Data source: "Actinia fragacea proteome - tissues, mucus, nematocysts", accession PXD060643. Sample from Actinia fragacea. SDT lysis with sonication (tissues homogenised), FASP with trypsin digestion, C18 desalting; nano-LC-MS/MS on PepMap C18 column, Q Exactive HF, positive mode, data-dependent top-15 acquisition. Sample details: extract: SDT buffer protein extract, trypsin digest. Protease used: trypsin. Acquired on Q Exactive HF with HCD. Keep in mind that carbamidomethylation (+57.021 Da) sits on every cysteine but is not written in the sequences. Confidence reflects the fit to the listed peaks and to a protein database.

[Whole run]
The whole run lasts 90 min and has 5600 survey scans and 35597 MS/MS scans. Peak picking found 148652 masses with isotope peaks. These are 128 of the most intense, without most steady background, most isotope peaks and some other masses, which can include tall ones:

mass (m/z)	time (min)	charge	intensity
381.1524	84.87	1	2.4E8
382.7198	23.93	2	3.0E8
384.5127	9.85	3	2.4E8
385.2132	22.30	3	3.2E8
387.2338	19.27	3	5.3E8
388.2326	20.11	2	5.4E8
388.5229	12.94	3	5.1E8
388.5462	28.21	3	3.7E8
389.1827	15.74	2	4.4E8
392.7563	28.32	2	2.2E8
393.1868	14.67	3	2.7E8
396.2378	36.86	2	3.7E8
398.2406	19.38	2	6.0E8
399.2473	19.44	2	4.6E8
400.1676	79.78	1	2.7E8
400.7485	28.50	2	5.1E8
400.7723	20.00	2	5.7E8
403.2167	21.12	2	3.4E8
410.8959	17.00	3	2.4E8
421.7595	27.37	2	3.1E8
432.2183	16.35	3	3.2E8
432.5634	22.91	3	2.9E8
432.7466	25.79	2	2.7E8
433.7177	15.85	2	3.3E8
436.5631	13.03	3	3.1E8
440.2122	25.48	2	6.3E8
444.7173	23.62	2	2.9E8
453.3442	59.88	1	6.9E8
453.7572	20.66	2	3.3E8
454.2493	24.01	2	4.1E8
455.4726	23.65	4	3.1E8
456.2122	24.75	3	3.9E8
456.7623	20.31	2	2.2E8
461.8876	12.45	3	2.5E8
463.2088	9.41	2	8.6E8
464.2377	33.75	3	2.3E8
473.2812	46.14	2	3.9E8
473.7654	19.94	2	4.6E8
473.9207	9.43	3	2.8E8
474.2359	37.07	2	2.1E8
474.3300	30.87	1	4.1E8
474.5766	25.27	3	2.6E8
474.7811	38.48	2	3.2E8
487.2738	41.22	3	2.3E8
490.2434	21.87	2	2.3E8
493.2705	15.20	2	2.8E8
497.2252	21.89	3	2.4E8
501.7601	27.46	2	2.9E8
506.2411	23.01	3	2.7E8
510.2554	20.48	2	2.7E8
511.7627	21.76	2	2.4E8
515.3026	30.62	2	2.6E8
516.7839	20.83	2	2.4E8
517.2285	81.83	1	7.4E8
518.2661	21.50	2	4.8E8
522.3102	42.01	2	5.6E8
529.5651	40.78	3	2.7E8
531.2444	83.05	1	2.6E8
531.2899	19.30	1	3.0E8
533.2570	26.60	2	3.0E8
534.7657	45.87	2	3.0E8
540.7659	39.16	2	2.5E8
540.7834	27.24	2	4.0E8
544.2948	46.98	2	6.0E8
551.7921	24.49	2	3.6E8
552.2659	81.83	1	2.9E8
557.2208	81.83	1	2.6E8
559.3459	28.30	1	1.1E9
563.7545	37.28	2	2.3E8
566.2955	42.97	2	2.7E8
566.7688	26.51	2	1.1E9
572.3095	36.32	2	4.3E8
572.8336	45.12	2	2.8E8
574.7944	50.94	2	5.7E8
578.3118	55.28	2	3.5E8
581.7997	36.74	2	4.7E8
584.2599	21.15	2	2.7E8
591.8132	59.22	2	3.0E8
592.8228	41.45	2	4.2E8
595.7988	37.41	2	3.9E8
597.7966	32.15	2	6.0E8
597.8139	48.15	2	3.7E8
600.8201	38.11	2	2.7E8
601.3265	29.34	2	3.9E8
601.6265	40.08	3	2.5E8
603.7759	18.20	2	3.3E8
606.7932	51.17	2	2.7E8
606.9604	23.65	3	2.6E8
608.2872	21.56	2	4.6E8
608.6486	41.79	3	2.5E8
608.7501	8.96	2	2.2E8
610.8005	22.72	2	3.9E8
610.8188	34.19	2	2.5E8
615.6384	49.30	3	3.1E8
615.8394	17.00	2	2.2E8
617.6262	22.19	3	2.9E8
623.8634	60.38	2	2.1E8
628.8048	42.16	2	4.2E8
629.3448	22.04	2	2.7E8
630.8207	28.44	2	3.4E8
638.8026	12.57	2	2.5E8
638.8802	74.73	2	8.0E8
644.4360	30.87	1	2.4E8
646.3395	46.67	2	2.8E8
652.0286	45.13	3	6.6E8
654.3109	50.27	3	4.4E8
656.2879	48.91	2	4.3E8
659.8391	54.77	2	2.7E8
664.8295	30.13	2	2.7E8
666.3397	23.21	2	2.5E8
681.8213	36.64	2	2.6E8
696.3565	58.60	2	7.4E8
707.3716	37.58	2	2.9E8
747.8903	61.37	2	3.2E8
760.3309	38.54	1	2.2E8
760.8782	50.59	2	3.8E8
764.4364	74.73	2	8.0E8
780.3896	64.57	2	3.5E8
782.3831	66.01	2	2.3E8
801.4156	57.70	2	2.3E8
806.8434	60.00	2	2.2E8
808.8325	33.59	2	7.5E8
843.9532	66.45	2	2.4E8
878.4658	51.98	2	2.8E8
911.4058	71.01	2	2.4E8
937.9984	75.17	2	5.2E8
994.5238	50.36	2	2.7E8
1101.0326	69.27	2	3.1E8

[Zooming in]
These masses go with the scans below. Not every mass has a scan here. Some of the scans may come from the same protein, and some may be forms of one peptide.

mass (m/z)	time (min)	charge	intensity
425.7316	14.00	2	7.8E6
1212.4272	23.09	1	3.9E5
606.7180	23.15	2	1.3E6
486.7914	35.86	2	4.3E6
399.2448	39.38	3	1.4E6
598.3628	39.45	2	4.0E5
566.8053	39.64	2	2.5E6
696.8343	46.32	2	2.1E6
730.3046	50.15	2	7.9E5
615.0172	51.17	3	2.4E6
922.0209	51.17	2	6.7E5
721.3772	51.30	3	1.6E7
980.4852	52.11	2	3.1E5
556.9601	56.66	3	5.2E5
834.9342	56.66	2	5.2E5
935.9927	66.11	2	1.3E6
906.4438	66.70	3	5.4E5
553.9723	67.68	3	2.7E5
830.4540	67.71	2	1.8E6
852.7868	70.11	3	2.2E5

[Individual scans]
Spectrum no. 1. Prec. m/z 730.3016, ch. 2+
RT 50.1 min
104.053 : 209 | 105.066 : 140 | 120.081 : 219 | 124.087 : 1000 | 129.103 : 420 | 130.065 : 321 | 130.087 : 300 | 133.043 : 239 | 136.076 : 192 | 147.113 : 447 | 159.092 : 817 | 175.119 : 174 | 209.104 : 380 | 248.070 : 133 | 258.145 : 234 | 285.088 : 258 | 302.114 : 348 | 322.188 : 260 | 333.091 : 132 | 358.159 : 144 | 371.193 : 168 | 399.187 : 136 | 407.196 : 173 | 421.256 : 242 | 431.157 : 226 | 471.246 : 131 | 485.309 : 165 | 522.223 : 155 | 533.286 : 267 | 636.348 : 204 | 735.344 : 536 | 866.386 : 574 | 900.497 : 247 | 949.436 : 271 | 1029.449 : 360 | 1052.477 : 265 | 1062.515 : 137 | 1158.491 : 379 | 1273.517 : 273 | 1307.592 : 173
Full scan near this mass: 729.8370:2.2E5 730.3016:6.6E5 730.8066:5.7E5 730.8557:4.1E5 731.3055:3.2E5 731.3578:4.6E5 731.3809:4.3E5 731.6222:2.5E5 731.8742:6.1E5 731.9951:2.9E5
Top candidate: WDEYMSDVVCR
Reliability: 0.99
Protein: Uncharacterized protein LOC116307834 (LOC116307834, A0A6P8J886, Actinia tenebrosa)
Fragment annotation: y1 (175.12) | y4 (533.29) | y6 (735.34) | y7 (866.39) | y8 (1029.45) | y9 (1158.49) | y10 (1273.52) | b2 (302.11) | b3 (431.16) | imm M (104.05) | imm C(cam) (133.04) | imm Y (136.08) | imm W (159.09)

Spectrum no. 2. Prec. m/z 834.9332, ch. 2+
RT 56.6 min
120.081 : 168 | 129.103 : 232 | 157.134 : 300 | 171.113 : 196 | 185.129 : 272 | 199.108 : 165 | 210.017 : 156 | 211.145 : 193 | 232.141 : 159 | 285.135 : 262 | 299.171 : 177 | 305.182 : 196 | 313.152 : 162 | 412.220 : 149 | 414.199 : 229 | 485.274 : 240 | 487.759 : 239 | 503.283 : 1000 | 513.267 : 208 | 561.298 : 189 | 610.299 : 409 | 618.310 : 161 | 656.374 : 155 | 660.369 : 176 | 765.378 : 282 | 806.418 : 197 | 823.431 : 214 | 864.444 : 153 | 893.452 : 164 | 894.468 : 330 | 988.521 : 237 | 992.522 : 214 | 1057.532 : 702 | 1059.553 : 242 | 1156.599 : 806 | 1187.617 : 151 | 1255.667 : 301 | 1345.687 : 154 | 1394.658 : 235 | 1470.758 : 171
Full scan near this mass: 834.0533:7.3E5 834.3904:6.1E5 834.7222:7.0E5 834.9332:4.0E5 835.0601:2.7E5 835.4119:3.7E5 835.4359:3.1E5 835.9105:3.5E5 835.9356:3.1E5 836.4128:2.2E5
Top candidate: TPSQVVYAYVGETVR
Reliability: 0.99
Protein: Uncharacterized protein LOC116307834 (LOC116307834, A0A6P8J886, Actinia tenebrosa)
Fragment annotation: y5 (561.30) | y6 (660.37) | y7 (823.43) | y7(2+) (412.22) | y8 (894.47) | y9 (1057.53) | y10 (1156.60) | y11 (1255.67) | y13 (1470.76) | b2 (199.11) | b4 (414.20) | b5 (513.27) | a2 (171.11) | a5 (485.27) | internal-PSQ (313.15)

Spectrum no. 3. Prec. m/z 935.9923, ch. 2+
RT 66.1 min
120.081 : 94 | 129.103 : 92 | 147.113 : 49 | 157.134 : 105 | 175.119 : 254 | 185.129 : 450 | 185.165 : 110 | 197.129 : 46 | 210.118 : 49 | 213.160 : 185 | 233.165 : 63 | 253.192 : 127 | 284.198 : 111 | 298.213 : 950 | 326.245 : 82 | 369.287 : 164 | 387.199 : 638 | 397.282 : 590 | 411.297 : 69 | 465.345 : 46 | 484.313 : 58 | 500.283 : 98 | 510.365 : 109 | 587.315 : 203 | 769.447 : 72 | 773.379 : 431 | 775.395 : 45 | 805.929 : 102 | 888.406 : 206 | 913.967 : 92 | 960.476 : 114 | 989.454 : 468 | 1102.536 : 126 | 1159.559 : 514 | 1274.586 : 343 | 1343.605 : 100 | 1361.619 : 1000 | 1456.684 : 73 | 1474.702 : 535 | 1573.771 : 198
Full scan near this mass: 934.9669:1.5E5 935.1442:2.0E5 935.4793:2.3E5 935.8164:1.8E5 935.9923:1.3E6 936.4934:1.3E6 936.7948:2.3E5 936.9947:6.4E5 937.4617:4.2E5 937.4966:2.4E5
Top candidate: ALIVLSDGLTDGESLPN(deam)R
Reliability: 0.98
Protein: Uncharacterized protein LOC116307834 (LOC116307834, A0A6P8J886, Actinia tenebrosa)
Fragment annotation: y1 (175.12) | y3 (387.20) | y4 (500.28) | y5 (587.32) | y7 (773.38) | y8 (888.41) | y9 (989.45) | y10 (1102.54) | y11 (1159.56) | y12 (1274.59) | y13 (1361.62) | y14 (1474.70) | y15 (1573.77) | b2 (185.13) | b3 (298.21) | b4 (397.28) | b5 (510.37) | b8 (769.45) | y13-H2O (1343.61) | y14-H2O (1456.68) | a2 (157.13) | a4 (369.29) | internal-IV-CO (185.17) | internal-IV (213.16) | internal-LIV (326.25)

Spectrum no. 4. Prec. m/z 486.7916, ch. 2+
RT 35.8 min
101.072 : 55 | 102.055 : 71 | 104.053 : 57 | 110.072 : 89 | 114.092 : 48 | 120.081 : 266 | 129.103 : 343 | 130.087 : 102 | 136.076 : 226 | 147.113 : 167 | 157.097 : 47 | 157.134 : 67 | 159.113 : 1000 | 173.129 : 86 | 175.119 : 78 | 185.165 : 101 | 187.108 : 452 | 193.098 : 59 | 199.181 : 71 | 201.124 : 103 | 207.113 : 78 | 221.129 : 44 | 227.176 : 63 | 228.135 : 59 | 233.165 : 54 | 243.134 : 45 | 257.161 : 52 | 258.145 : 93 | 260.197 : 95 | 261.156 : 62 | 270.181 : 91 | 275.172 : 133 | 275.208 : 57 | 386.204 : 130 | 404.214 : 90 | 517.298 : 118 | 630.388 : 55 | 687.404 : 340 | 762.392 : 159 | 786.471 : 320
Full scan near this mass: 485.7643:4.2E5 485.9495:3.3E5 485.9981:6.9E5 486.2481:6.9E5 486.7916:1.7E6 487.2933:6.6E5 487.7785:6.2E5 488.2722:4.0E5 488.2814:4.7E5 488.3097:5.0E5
Top candidate: SVVGLIEQK
Reliability: 0.99
Protein: Uncharacterized protein LOC116307834 (LOC116307834, A0A6P8J886, Actinia tenebrosa)
Fragment annotation: y1 (147.11) | y2 (275.17) | y3 (404.21) | y4 (517.30) | y5 (630.39) | y6 (687.40) | y7 (786.47) | b2 (187.11) | y1-H2O (129.10) | y1-NH3 (130.09) | y2-H2O (257.16) | y2-NH3 (258.15) | y3-H2O (386.20) | a2 (159.11) | internal-VG (157.10) | internal-LI-CO (199.18) | internal-LI (227.18) | internal-IE (243.13) | internal-VGL (270.18) | imm Q (101.07) | imm E (102.06)

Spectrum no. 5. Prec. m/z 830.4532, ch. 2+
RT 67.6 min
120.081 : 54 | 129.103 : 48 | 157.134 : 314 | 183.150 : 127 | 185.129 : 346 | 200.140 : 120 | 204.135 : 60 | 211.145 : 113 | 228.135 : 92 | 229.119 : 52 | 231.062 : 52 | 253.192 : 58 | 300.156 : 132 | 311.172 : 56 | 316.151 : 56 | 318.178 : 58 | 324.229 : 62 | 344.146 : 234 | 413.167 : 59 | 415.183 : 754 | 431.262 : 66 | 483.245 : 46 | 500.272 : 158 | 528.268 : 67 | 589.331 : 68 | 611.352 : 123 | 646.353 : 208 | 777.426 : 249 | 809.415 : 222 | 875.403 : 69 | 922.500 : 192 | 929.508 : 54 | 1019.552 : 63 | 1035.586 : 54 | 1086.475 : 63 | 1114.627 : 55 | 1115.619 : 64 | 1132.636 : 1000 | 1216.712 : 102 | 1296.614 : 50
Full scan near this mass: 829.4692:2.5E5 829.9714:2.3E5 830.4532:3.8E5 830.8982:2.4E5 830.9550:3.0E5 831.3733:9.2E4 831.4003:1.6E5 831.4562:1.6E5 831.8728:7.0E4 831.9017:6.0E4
Top candidate: AIDDIPILYGGTNLGK
Reliability: 0.99
Protein: Uncharacterized protein LOC116307834 (LOC116307834, A0A6P8J886, Actinia tenebrosa)
Fragment annotation: y2 (204.14) | y4 (431.26) | y6 (589.33) | y7 (646.35) | y8 (809.42) | y9 (922.50) | y10 (1035.59) | y11 (1132.64) | b2 (185.13) | b3 (300.16) | b4 (415.18) | b5 (528.27) | y1-H2O (129.10) | y11-H2O (1114.63) | y11-NH3 (1115.62) | a2 (157.13) | a5 (500.27) | internal-IP-CO (183.15) | internal-NL-CO (200.14) | internal-IP (211.15) | internal-NL (228.14) | internal-ID (229.12) | internal-DD (231.06) | internal-IPI (324.23) | internal-IDD (344.15)

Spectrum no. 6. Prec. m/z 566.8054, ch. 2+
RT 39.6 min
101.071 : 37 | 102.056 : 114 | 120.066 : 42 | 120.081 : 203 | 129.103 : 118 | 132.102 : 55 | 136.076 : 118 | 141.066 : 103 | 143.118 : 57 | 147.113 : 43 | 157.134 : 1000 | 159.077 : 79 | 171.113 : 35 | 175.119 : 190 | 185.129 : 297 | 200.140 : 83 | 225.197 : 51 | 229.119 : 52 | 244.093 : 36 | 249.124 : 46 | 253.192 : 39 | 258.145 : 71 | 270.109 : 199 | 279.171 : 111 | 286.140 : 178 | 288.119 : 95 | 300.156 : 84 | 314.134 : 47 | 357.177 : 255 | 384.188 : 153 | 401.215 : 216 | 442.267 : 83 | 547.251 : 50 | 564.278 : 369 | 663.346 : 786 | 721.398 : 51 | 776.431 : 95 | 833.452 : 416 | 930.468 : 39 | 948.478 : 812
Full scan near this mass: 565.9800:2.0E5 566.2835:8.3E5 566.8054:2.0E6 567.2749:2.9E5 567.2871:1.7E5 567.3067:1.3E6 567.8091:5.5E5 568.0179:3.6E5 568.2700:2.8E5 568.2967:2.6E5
Top candidate: AIDGIVYPER
Reliability: 0.99
Protein: Uncharacterized protein LOC116307834 (LOC116307834, A0A6P8J886, Actinia tenebrosa)
Fragment annotation: y1 (175.12) | y3 (401.22) | y4 (564.28) | y5 (663.35) | y6 (776.43) | y7 (833.45) | y8 (948.48) | b2 (185.13) | b3 (300.16) | b4 (357.18) | y3-NH3 (384.19) | y4-NH3 (547.25) | y8-H2O (930.47) | a2 (157.13) | internal-GI-CO (143.12) | internal-GI (171.11) | internal-ID (229.12) | internal-IDG (286.14) | imm E (102.06) | imm Y (136.08)

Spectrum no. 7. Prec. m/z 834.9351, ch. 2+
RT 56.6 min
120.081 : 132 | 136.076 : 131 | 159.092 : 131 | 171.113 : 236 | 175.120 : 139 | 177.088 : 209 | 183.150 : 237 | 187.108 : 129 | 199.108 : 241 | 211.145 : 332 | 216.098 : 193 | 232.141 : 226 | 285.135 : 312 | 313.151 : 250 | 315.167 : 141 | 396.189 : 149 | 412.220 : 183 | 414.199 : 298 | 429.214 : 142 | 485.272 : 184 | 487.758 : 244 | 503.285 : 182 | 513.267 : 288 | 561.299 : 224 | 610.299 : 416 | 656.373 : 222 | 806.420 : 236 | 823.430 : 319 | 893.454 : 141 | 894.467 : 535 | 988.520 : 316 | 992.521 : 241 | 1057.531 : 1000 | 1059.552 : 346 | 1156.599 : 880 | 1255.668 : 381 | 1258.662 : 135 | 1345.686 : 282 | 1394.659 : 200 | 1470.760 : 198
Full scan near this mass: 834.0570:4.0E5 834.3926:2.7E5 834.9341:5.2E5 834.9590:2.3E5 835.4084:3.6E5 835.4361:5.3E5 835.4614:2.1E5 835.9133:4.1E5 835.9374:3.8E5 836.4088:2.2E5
Same precursor as scan 2 and at about the same time. The peaks in common include scan 2's y5, y7, y7(2+), y8, y9, y10, y11 and y13.
Top candidate: TPSQVVYAYVGETVR
Reliability: 0.99
Protein: Uncharacterized protein LOC116307834 (LOC116307834, A0A6P8J886, Actinia tenebrosa)
Fragment annotation: y1 (175.12) | y5 (561.30) | y7 (823.43) | y7(2+) (412.22) | y8 (894.47) | y9 (1057.53) | y10 (1156.60) | y11 (1255.67) | y13 (1470.76) | b2 (199.11) | b4 (414.20) | b5 (513.27) | b4-H2O (396.19) | a2 (171.11) | a5 (485.27) | internal-SQ (216.10) | internal-PSQ (313.15) | internal-SQV (315.17) | imm Y (136.08)

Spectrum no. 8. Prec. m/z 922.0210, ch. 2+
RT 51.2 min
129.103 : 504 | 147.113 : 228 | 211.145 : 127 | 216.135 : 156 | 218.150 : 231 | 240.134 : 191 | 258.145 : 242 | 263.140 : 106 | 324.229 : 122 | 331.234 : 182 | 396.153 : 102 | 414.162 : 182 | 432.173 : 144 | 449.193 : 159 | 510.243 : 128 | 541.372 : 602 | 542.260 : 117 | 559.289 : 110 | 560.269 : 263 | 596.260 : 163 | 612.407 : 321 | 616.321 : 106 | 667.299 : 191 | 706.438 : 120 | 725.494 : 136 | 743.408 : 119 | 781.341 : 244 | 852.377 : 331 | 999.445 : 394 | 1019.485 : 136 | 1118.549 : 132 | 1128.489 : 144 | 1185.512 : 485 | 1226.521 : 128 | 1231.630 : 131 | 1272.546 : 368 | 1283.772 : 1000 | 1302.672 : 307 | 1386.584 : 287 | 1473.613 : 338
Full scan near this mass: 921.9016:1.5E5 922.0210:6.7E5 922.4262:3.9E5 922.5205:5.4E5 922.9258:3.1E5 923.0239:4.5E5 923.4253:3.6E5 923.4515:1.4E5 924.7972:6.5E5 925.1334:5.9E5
Top candidate: TGEGSKPYAQVIAPLIAK
Reliability: 0.99
Protein: Uncharacterized protein LOC116307834 (LOC116307834, A0A6P8J886, Actinia tenebrosa)
Fragment annotation: y1 (147.11) | y2 (218.15) | y3 (331.23) | y5 (541.37) | y6 (612.41) | y7 (725.49) | y12 (1283.77) | y13(2+) (706.44) | b5 (432.17) | b6 (560.27) | b10 (1019.49) | b10(2+) (510.24) | b11 (1118.55) | b12 (1231.63) | b12(2+) (616.32) | b13 (1302.67) | y1-H2O (129.10) | b5-H2O (414.16) | b6-H2O (542.26) | internal-PL (211.15) | internal-SK (216.14) | internal-PLI (324.23) | internal-PYAQV (559.29)

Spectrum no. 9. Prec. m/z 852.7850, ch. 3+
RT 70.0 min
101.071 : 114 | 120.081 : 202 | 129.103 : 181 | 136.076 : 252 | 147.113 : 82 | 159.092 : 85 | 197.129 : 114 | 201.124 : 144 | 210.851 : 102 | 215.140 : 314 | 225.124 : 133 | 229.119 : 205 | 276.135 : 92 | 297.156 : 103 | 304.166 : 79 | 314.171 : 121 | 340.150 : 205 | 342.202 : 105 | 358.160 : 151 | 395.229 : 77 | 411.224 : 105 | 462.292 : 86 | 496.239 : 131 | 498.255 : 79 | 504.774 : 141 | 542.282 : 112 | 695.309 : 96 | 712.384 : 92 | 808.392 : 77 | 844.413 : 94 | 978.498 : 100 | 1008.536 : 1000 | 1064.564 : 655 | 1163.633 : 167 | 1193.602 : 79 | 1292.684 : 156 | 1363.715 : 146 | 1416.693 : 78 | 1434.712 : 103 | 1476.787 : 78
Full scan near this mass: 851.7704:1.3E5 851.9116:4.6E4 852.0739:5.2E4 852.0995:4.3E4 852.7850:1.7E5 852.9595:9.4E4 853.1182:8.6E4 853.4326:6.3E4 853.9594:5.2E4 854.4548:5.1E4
Top candidate: EIDVGILLHDSENIPAQSYTTLK
Reliability: 0.60
Alternatives: anything else 0.40
Protein: Uncharacterized protein LOC116307834 (LOC116307834, A0A6P8J886, Actinia tenebrosa), if the peptide is right
Fragment annotation: y1 (147.11) | y4 (462.29) | y6 (712.38) | y9 (1008.54) | y9(2+) (504.77) | b3 (358.16) | y1-H2O (129.10) | y13-NH3 (1434.71) | b2-H2O (225.12) | b3-H2O (340.15) | b5-H2O (496.24) | a2 (215.14) | internal-ID-CO (201.12) | internal-ID (229.12) | internal-PAQ (297.16) | imm Q (101.07) | imm Y (136.08)

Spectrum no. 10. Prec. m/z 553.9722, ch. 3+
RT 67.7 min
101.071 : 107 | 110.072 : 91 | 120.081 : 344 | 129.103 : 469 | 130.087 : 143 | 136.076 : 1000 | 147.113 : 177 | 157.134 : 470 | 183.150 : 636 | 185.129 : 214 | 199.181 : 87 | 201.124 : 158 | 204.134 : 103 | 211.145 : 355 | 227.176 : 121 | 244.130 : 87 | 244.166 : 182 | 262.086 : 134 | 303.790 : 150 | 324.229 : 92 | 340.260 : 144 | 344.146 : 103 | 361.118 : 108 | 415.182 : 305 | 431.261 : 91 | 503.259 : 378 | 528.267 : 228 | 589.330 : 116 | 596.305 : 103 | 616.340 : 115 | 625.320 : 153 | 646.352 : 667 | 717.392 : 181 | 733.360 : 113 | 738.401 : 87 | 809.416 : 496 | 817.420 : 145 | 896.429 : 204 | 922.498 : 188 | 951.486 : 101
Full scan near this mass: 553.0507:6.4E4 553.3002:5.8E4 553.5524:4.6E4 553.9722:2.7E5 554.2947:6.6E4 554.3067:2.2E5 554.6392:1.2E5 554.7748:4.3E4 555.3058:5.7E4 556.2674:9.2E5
Same neutral mass as scan 5, at another charge and at about the same time. Shared peaks include scan 5's b4, b5, y2, y4, y6, y7, y8 and y9.
Top candidate: AIDDIPILYGGTNLGK
Reliability: 0.99
Protein: Uncharacterized protein LOC116307834 (LOC116307834, A0A6P8J886, Actinia tenebrosa)
Fragment annotation: y1 (147.11) | y2 (204.13) | y4 (431.26) | y6 (589.33) | y7 (646.35) | y8 (809.42) | y9 (922.50) | b2 (185.13) | b4 (415.18) | b5 (528.27) | b6 (625.32) | b7 (738.40) | y1-H2O (129.10) | y1-NH3 (130.09) | a2 (157.13) | internal-IP-CO (183.15) | internal-IL-CO (199.18) | internal-IP (211.15) | internal-IL (227.18) | internal-IPI (324.23) | internal-IDD (344.15) | imm Y (136.08)

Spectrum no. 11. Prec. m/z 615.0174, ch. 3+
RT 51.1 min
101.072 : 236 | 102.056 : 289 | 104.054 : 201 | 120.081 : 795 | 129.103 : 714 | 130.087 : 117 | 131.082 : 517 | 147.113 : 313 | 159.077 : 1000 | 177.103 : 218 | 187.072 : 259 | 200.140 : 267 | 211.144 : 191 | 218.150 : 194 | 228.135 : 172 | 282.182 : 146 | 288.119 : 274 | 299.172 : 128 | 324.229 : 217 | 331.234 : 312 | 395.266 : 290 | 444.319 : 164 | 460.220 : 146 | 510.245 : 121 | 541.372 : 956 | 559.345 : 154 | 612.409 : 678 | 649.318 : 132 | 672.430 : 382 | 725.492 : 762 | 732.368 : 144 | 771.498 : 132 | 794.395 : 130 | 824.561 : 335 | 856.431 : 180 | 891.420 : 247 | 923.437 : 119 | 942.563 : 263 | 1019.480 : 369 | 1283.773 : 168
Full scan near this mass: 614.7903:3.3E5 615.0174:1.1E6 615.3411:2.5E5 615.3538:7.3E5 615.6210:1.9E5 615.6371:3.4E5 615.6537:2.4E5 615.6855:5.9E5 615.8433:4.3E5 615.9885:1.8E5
Same neutral mass as scan 8, at another charge and at about the same time. Shared peaks include scan 8's b10(2+), y1, y2, y3, y5, y6, y7 and y12.
Top candidate: TGEGSKPYAQVIAPLIAK
Reliability: 0.99
Protein: Uncharacterized protein LOC116307834 (LOC116307834, A0A6P8J886, Actinia tenebrosa)
Fragment annotation: y1 (147.11) | y2 (218.15) | y3 (331.23) | y4 (444.32) | y5 (541.37) | y6 (612.41) | y7 (725.49) | y8 (824.56) | y12 (1283.77) | b2 (159.08) | b3 (288.12) | b9 (891.42) | b10 (1019.48) | b10(2+) (510.25) | y1-H2O (129.10) | y1-NH3 (130.09) | y2-H2O (200.14) | a2 (131.08) | internal-GE (187.07) | internal-PL (211.14) | internal-QV (228.14) | internal-IAP (282.18) | internal-AQV (299.17) | internal-PLI (324.23) | internal-IAPL (395.27) | internal-PYAQ (460.22) | imm Q (101.07) | imm E (102.06)

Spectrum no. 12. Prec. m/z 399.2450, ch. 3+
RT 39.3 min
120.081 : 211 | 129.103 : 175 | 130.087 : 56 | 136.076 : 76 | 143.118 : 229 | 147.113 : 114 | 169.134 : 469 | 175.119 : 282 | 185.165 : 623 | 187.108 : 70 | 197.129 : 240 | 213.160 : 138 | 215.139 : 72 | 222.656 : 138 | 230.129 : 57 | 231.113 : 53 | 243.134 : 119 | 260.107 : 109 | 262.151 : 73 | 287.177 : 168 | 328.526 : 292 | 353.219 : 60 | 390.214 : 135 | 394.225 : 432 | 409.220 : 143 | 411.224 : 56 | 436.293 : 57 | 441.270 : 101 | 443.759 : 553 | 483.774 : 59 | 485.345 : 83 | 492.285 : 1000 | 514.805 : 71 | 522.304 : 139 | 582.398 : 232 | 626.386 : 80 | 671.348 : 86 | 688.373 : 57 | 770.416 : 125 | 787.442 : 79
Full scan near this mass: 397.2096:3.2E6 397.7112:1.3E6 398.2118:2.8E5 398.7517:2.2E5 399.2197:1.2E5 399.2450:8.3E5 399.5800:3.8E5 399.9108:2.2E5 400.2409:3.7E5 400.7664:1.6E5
Top candidate: LVPVVDELRR
Reliability: 0.99
Protein: Uncharacterized protein LOC116307834 (LOC116307834, A0A6P8J886, Actinia tenebrosa)
Fragment annotation: y1 (175.12) | y3(2+) (222.66) | y4(2+) (287.18) | y5 (688.37) | y6 (787.44) | y6(2+) (394.23) | y7(2+) (443.76) | y8(2+) (492.29) | y8(3+) (328.53) | b2 (213.16) | y5-NH3 (671.35) | y6-NH3 (770.42) | y8-NH3(2+) (483.77) | a2 (185.17) | internal-VP-CO (169.13) | internal-VP (197.13) | internal-EL-CO (215.14) | internal-EL (243.13) | internal-PVVD (411.22)

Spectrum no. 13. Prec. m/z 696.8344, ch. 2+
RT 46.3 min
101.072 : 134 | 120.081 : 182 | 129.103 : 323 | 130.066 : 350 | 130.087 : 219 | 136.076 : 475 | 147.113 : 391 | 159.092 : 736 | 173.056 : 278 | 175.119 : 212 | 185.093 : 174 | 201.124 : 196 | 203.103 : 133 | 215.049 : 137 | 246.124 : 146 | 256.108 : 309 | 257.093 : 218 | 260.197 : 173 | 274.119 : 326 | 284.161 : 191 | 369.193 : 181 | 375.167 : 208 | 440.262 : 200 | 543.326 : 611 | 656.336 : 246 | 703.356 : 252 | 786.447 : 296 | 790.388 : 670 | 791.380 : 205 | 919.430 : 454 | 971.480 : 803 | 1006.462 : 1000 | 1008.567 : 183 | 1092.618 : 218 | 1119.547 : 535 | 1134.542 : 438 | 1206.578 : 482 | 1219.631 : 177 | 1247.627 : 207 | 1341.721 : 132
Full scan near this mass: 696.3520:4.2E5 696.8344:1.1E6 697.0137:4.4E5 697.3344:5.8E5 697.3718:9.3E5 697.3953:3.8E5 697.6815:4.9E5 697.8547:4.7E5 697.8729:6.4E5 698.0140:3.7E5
Top candidate: WSISESCPASLR
Reliability: 0.99
Protein: Uncharacterized protein LOC116307834 (LOC116307834, A0A6P8J886, Actinia tenebrosa)
Fragment annotation: y1 (175.12) | y5 (543.33) | y6 (703.36) | y7 (790.39) | y8 (919.43) | y9 (1006.46) | y10 (1119.55) | y11 (1206.58) | b2 (274.12) | b2-H2O (256.11) | b3-H2O (369.19) | a2 (246.12) | internal-SI (201.12) | imm W (159.09)
Another precursor seems to contribute: STRVPDISDYIK, charge 2, m/z 697.37; its peaks: y1 (147.11) | y2 (260.20) | b6 (656.34) | b9 (971.48) | b10 (1134.54) | b11 (1247.63)

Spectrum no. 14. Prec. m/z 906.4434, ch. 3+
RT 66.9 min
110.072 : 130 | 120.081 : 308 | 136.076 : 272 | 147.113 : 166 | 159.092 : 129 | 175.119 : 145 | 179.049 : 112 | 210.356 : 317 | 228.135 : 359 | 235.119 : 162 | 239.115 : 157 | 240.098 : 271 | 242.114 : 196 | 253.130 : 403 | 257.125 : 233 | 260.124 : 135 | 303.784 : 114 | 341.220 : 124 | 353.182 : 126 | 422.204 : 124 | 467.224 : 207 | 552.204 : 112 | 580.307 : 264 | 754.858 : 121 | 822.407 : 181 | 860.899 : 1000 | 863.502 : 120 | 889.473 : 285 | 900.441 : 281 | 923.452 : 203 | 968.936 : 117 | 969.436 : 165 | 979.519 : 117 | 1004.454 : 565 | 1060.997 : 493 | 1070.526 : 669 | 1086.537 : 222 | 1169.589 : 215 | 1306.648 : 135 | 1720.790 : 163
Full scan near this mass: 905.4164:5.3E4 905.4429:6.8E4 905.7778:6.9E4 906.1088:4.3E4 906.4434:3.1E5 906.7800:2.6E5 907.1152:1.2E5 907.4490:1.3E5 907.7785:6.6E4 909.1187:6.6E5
Top candidate: QQLNIIATDPDSDHVFTSGFNELR
Reliability: 0.99
Protein: Uncharacterized protein LOC116307834 (LOC116307834, A0A6P8J886, Actinia tenebrosa)
Fragment annotation: y1 (175.12) | y7 (822.41) | y8 (923.45) | y9 (1070.53) | y10 (1169.59) | y11 (1306.65) | y13(2+) (754.86) | y15 (1720.79) | y15(2+) (860.90) | y17(2+) (968.94) | y18(2+) (1004.45) | y19(2+) (1061.00) | b2 (257.13) | b2-H2O (239.12) | b2-NH3 (240.10) | b3-NH3 (353.18) | b4-NH3 (467.22) | b5-NH3 (580.31) | b9-H2O (979.52) | precursor-H2O(3+) (900.44) | internal-LN (228.14) | internal-LNI (341.22) | internal-PDSDH (552.20) | imm H (110.07) | imm F (120.08) | y17(2+) isotope (969.44)

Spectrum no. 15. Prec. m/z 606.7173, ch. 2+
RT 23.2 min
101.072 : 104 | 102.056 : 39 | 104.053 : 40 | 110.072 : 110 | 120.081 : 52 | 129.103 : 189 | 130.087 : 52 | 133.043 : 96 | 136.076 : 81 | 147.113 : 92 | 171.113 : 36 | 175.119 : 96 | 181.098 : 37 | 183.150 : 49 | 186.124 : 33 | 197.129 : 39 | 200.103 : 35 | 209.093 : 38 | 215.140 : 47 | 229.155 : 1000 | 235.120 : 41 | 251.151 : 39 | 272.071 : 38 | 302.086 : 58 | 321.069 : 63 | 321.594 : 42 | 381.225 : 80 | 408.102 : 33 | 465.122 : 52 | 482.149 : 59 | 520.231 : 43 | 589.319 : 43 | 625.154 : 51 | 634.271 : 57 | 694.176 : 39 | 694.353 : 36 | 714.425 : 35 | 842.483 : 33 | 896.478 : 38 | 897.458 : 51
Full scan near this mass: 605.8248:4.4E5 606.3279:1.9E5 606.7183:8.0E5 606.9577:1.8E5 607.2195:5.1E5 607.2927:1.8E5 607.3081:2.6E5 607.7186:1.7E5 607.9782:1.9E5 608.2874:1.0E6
Top candidate: CCSGCCAQPI
Reliability: 0.99
Protein: WAP four-disulfide core domain protein 2-like (LOC116302581, A0A6P8IMH7, Actinia tenebrosa)
Fragment annotation: y2 (229.16) | b2 (321.07) | b3 (408.10) | b4 (465.12) | b5 (625.15) | a1 (133.04) | internal-AQ (200.10) | imm Q (101.07)

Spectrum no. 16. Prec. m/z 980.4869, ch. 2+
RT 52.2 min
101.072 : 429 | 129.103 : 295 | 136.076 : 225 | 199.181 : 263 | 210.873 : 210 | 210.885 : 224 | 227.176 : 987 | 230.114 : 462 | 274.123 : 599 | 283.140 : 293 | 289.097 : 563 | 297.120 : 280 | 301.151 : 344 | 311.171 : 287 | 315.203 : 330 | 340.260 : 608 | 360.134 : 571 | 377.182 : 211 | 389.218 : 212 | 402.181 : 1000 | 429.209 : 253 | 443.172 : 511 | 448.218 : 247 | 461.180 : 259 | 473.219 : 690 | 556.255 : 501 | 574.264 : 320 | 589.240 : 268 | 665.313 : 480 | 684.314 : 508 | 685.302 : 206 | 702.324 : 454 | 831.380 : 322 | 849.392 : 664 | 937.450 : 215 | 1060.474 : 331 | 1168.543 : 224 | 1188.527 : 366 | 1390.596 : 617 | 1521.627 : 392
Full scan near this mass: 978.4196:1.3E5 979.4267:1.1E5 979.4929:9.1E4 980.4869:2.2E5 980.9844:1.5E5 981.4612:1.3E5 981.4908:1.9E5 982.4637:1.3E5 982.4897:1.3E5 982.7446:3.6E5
Top candidate: ILIVMSDGASEDAVDEPAK
Reliability: 0.90
Protein: Uncharacterized protein LOC116307834 (LOC116307834, A0A6P8J886, Actinia tenebrosa)
Fragment annotation: y3 (315.20) | y10 (1060.47) | y12 (1188.53) | y14 (1390.60) | y15 (1521.63) | b2 (227.18) | b3 (340.26) | y1-H2O (129.10) | a2 (199.18)

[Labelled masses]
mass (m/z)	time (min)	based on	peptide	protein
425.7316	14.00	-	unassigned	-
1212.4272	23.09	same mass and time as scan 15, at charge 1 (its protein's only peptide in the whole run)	CCSGCCAQPI	WAP four-disulfide core domain protein 2-like (A0A6P8IMH7) (rests on one peptide)
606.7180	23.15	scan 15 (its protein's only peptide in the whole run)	CCSGCCAQPI	WAP four-disulfide core domain protein 2-like (A0A6P8IMH7) (rests on one peptide)
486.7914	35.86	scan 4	SVVGLIEQK	Uncharacterized protein LOC116307834 (A0A6P8J886)
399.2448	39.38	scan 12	LVPVVDELRR	Uncharacterized protein LOC116307834 (A0A6P8J886)
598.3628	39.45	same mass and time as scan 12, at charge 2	LVPVVDELRR	Uncharacterized protein LOC116307834 (A0A6P8J886)
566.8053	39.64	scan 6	AIDGIVYPER	Uncharacterized protein LOC116307834 (A0A6P8J886)
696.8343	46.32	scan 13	WSISESCPASLR	Uncharacterized protein LOC116307834 (A0A6P8J886)
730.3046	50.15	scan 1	WDEYMSDVVCR	Uncharacterized protein LOC116307834 (A0A6P8J886)
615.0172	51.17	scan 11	TGEGSKPYAQVIAPLIAK	Uncharacterized protein LOC116307834 (A0A6P8J886)
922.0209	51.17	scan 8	TGEGSKPYAQVIAPLIAK	Uncharacterized protein LOC116307834 (A0A6P8J886)
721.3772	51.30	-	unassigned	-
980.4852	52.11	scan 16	ILIVMSDGASEDAVDEPAK	Uncharacterized protein LOC116307834 (A0A6P8J886)
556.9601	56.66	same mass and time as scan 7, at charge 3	TPSQVVYAYVGETVR	Uncharacterized protein LOC116307834 (A0A6P8J886)
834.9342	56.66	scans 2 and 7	TPSQVVYAYVGETVR	Uncharacterized protein LOC116307834 (A0A6P8J886)
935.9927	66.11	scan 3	ALIVLSDGLTDGESLPN(deam)R	Uncharacterized protein LOC116307834 (A0A6P8J886)
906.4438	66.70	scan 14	QQLNIIATDPDSDHVFTSGFNELR	Uncharacterized protein LOC116307834 (A0A6P8J886)
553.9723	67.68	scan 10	AIDDIPILYGGTNLGK	Uncharacterized protein LOC116307834 (A0A6P8J886)
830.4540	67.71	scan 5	AIDDIPILYGGTNLGK	Uncharacterized protein LOC116307834 (A0A6P8J886)
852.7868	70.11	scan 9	EIDVGILLHDSENIPAQSYTTLK (uncertain)	Uncharacterized protein LOC116307834 (A0A6P8J886), if the peptide is right

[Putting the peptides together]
- Scans 1, 2, 3, 4, 5, 6, 7, 8, 10, 11, 12, 13, 14 and 16: 11 peptides of Uncharacterized protein LOC116307834 (LOC116307834, A0A6P8J886, Actinia tenebrosa). These scans cover residues 215-232, 240-249, 972-989, 1249-1258, 1501-1515, 1560-1571, 2044-2059, 2080-2098, 2119-2151 and 2227-2237 of its 2451 residues. Scan 9 may belong here too.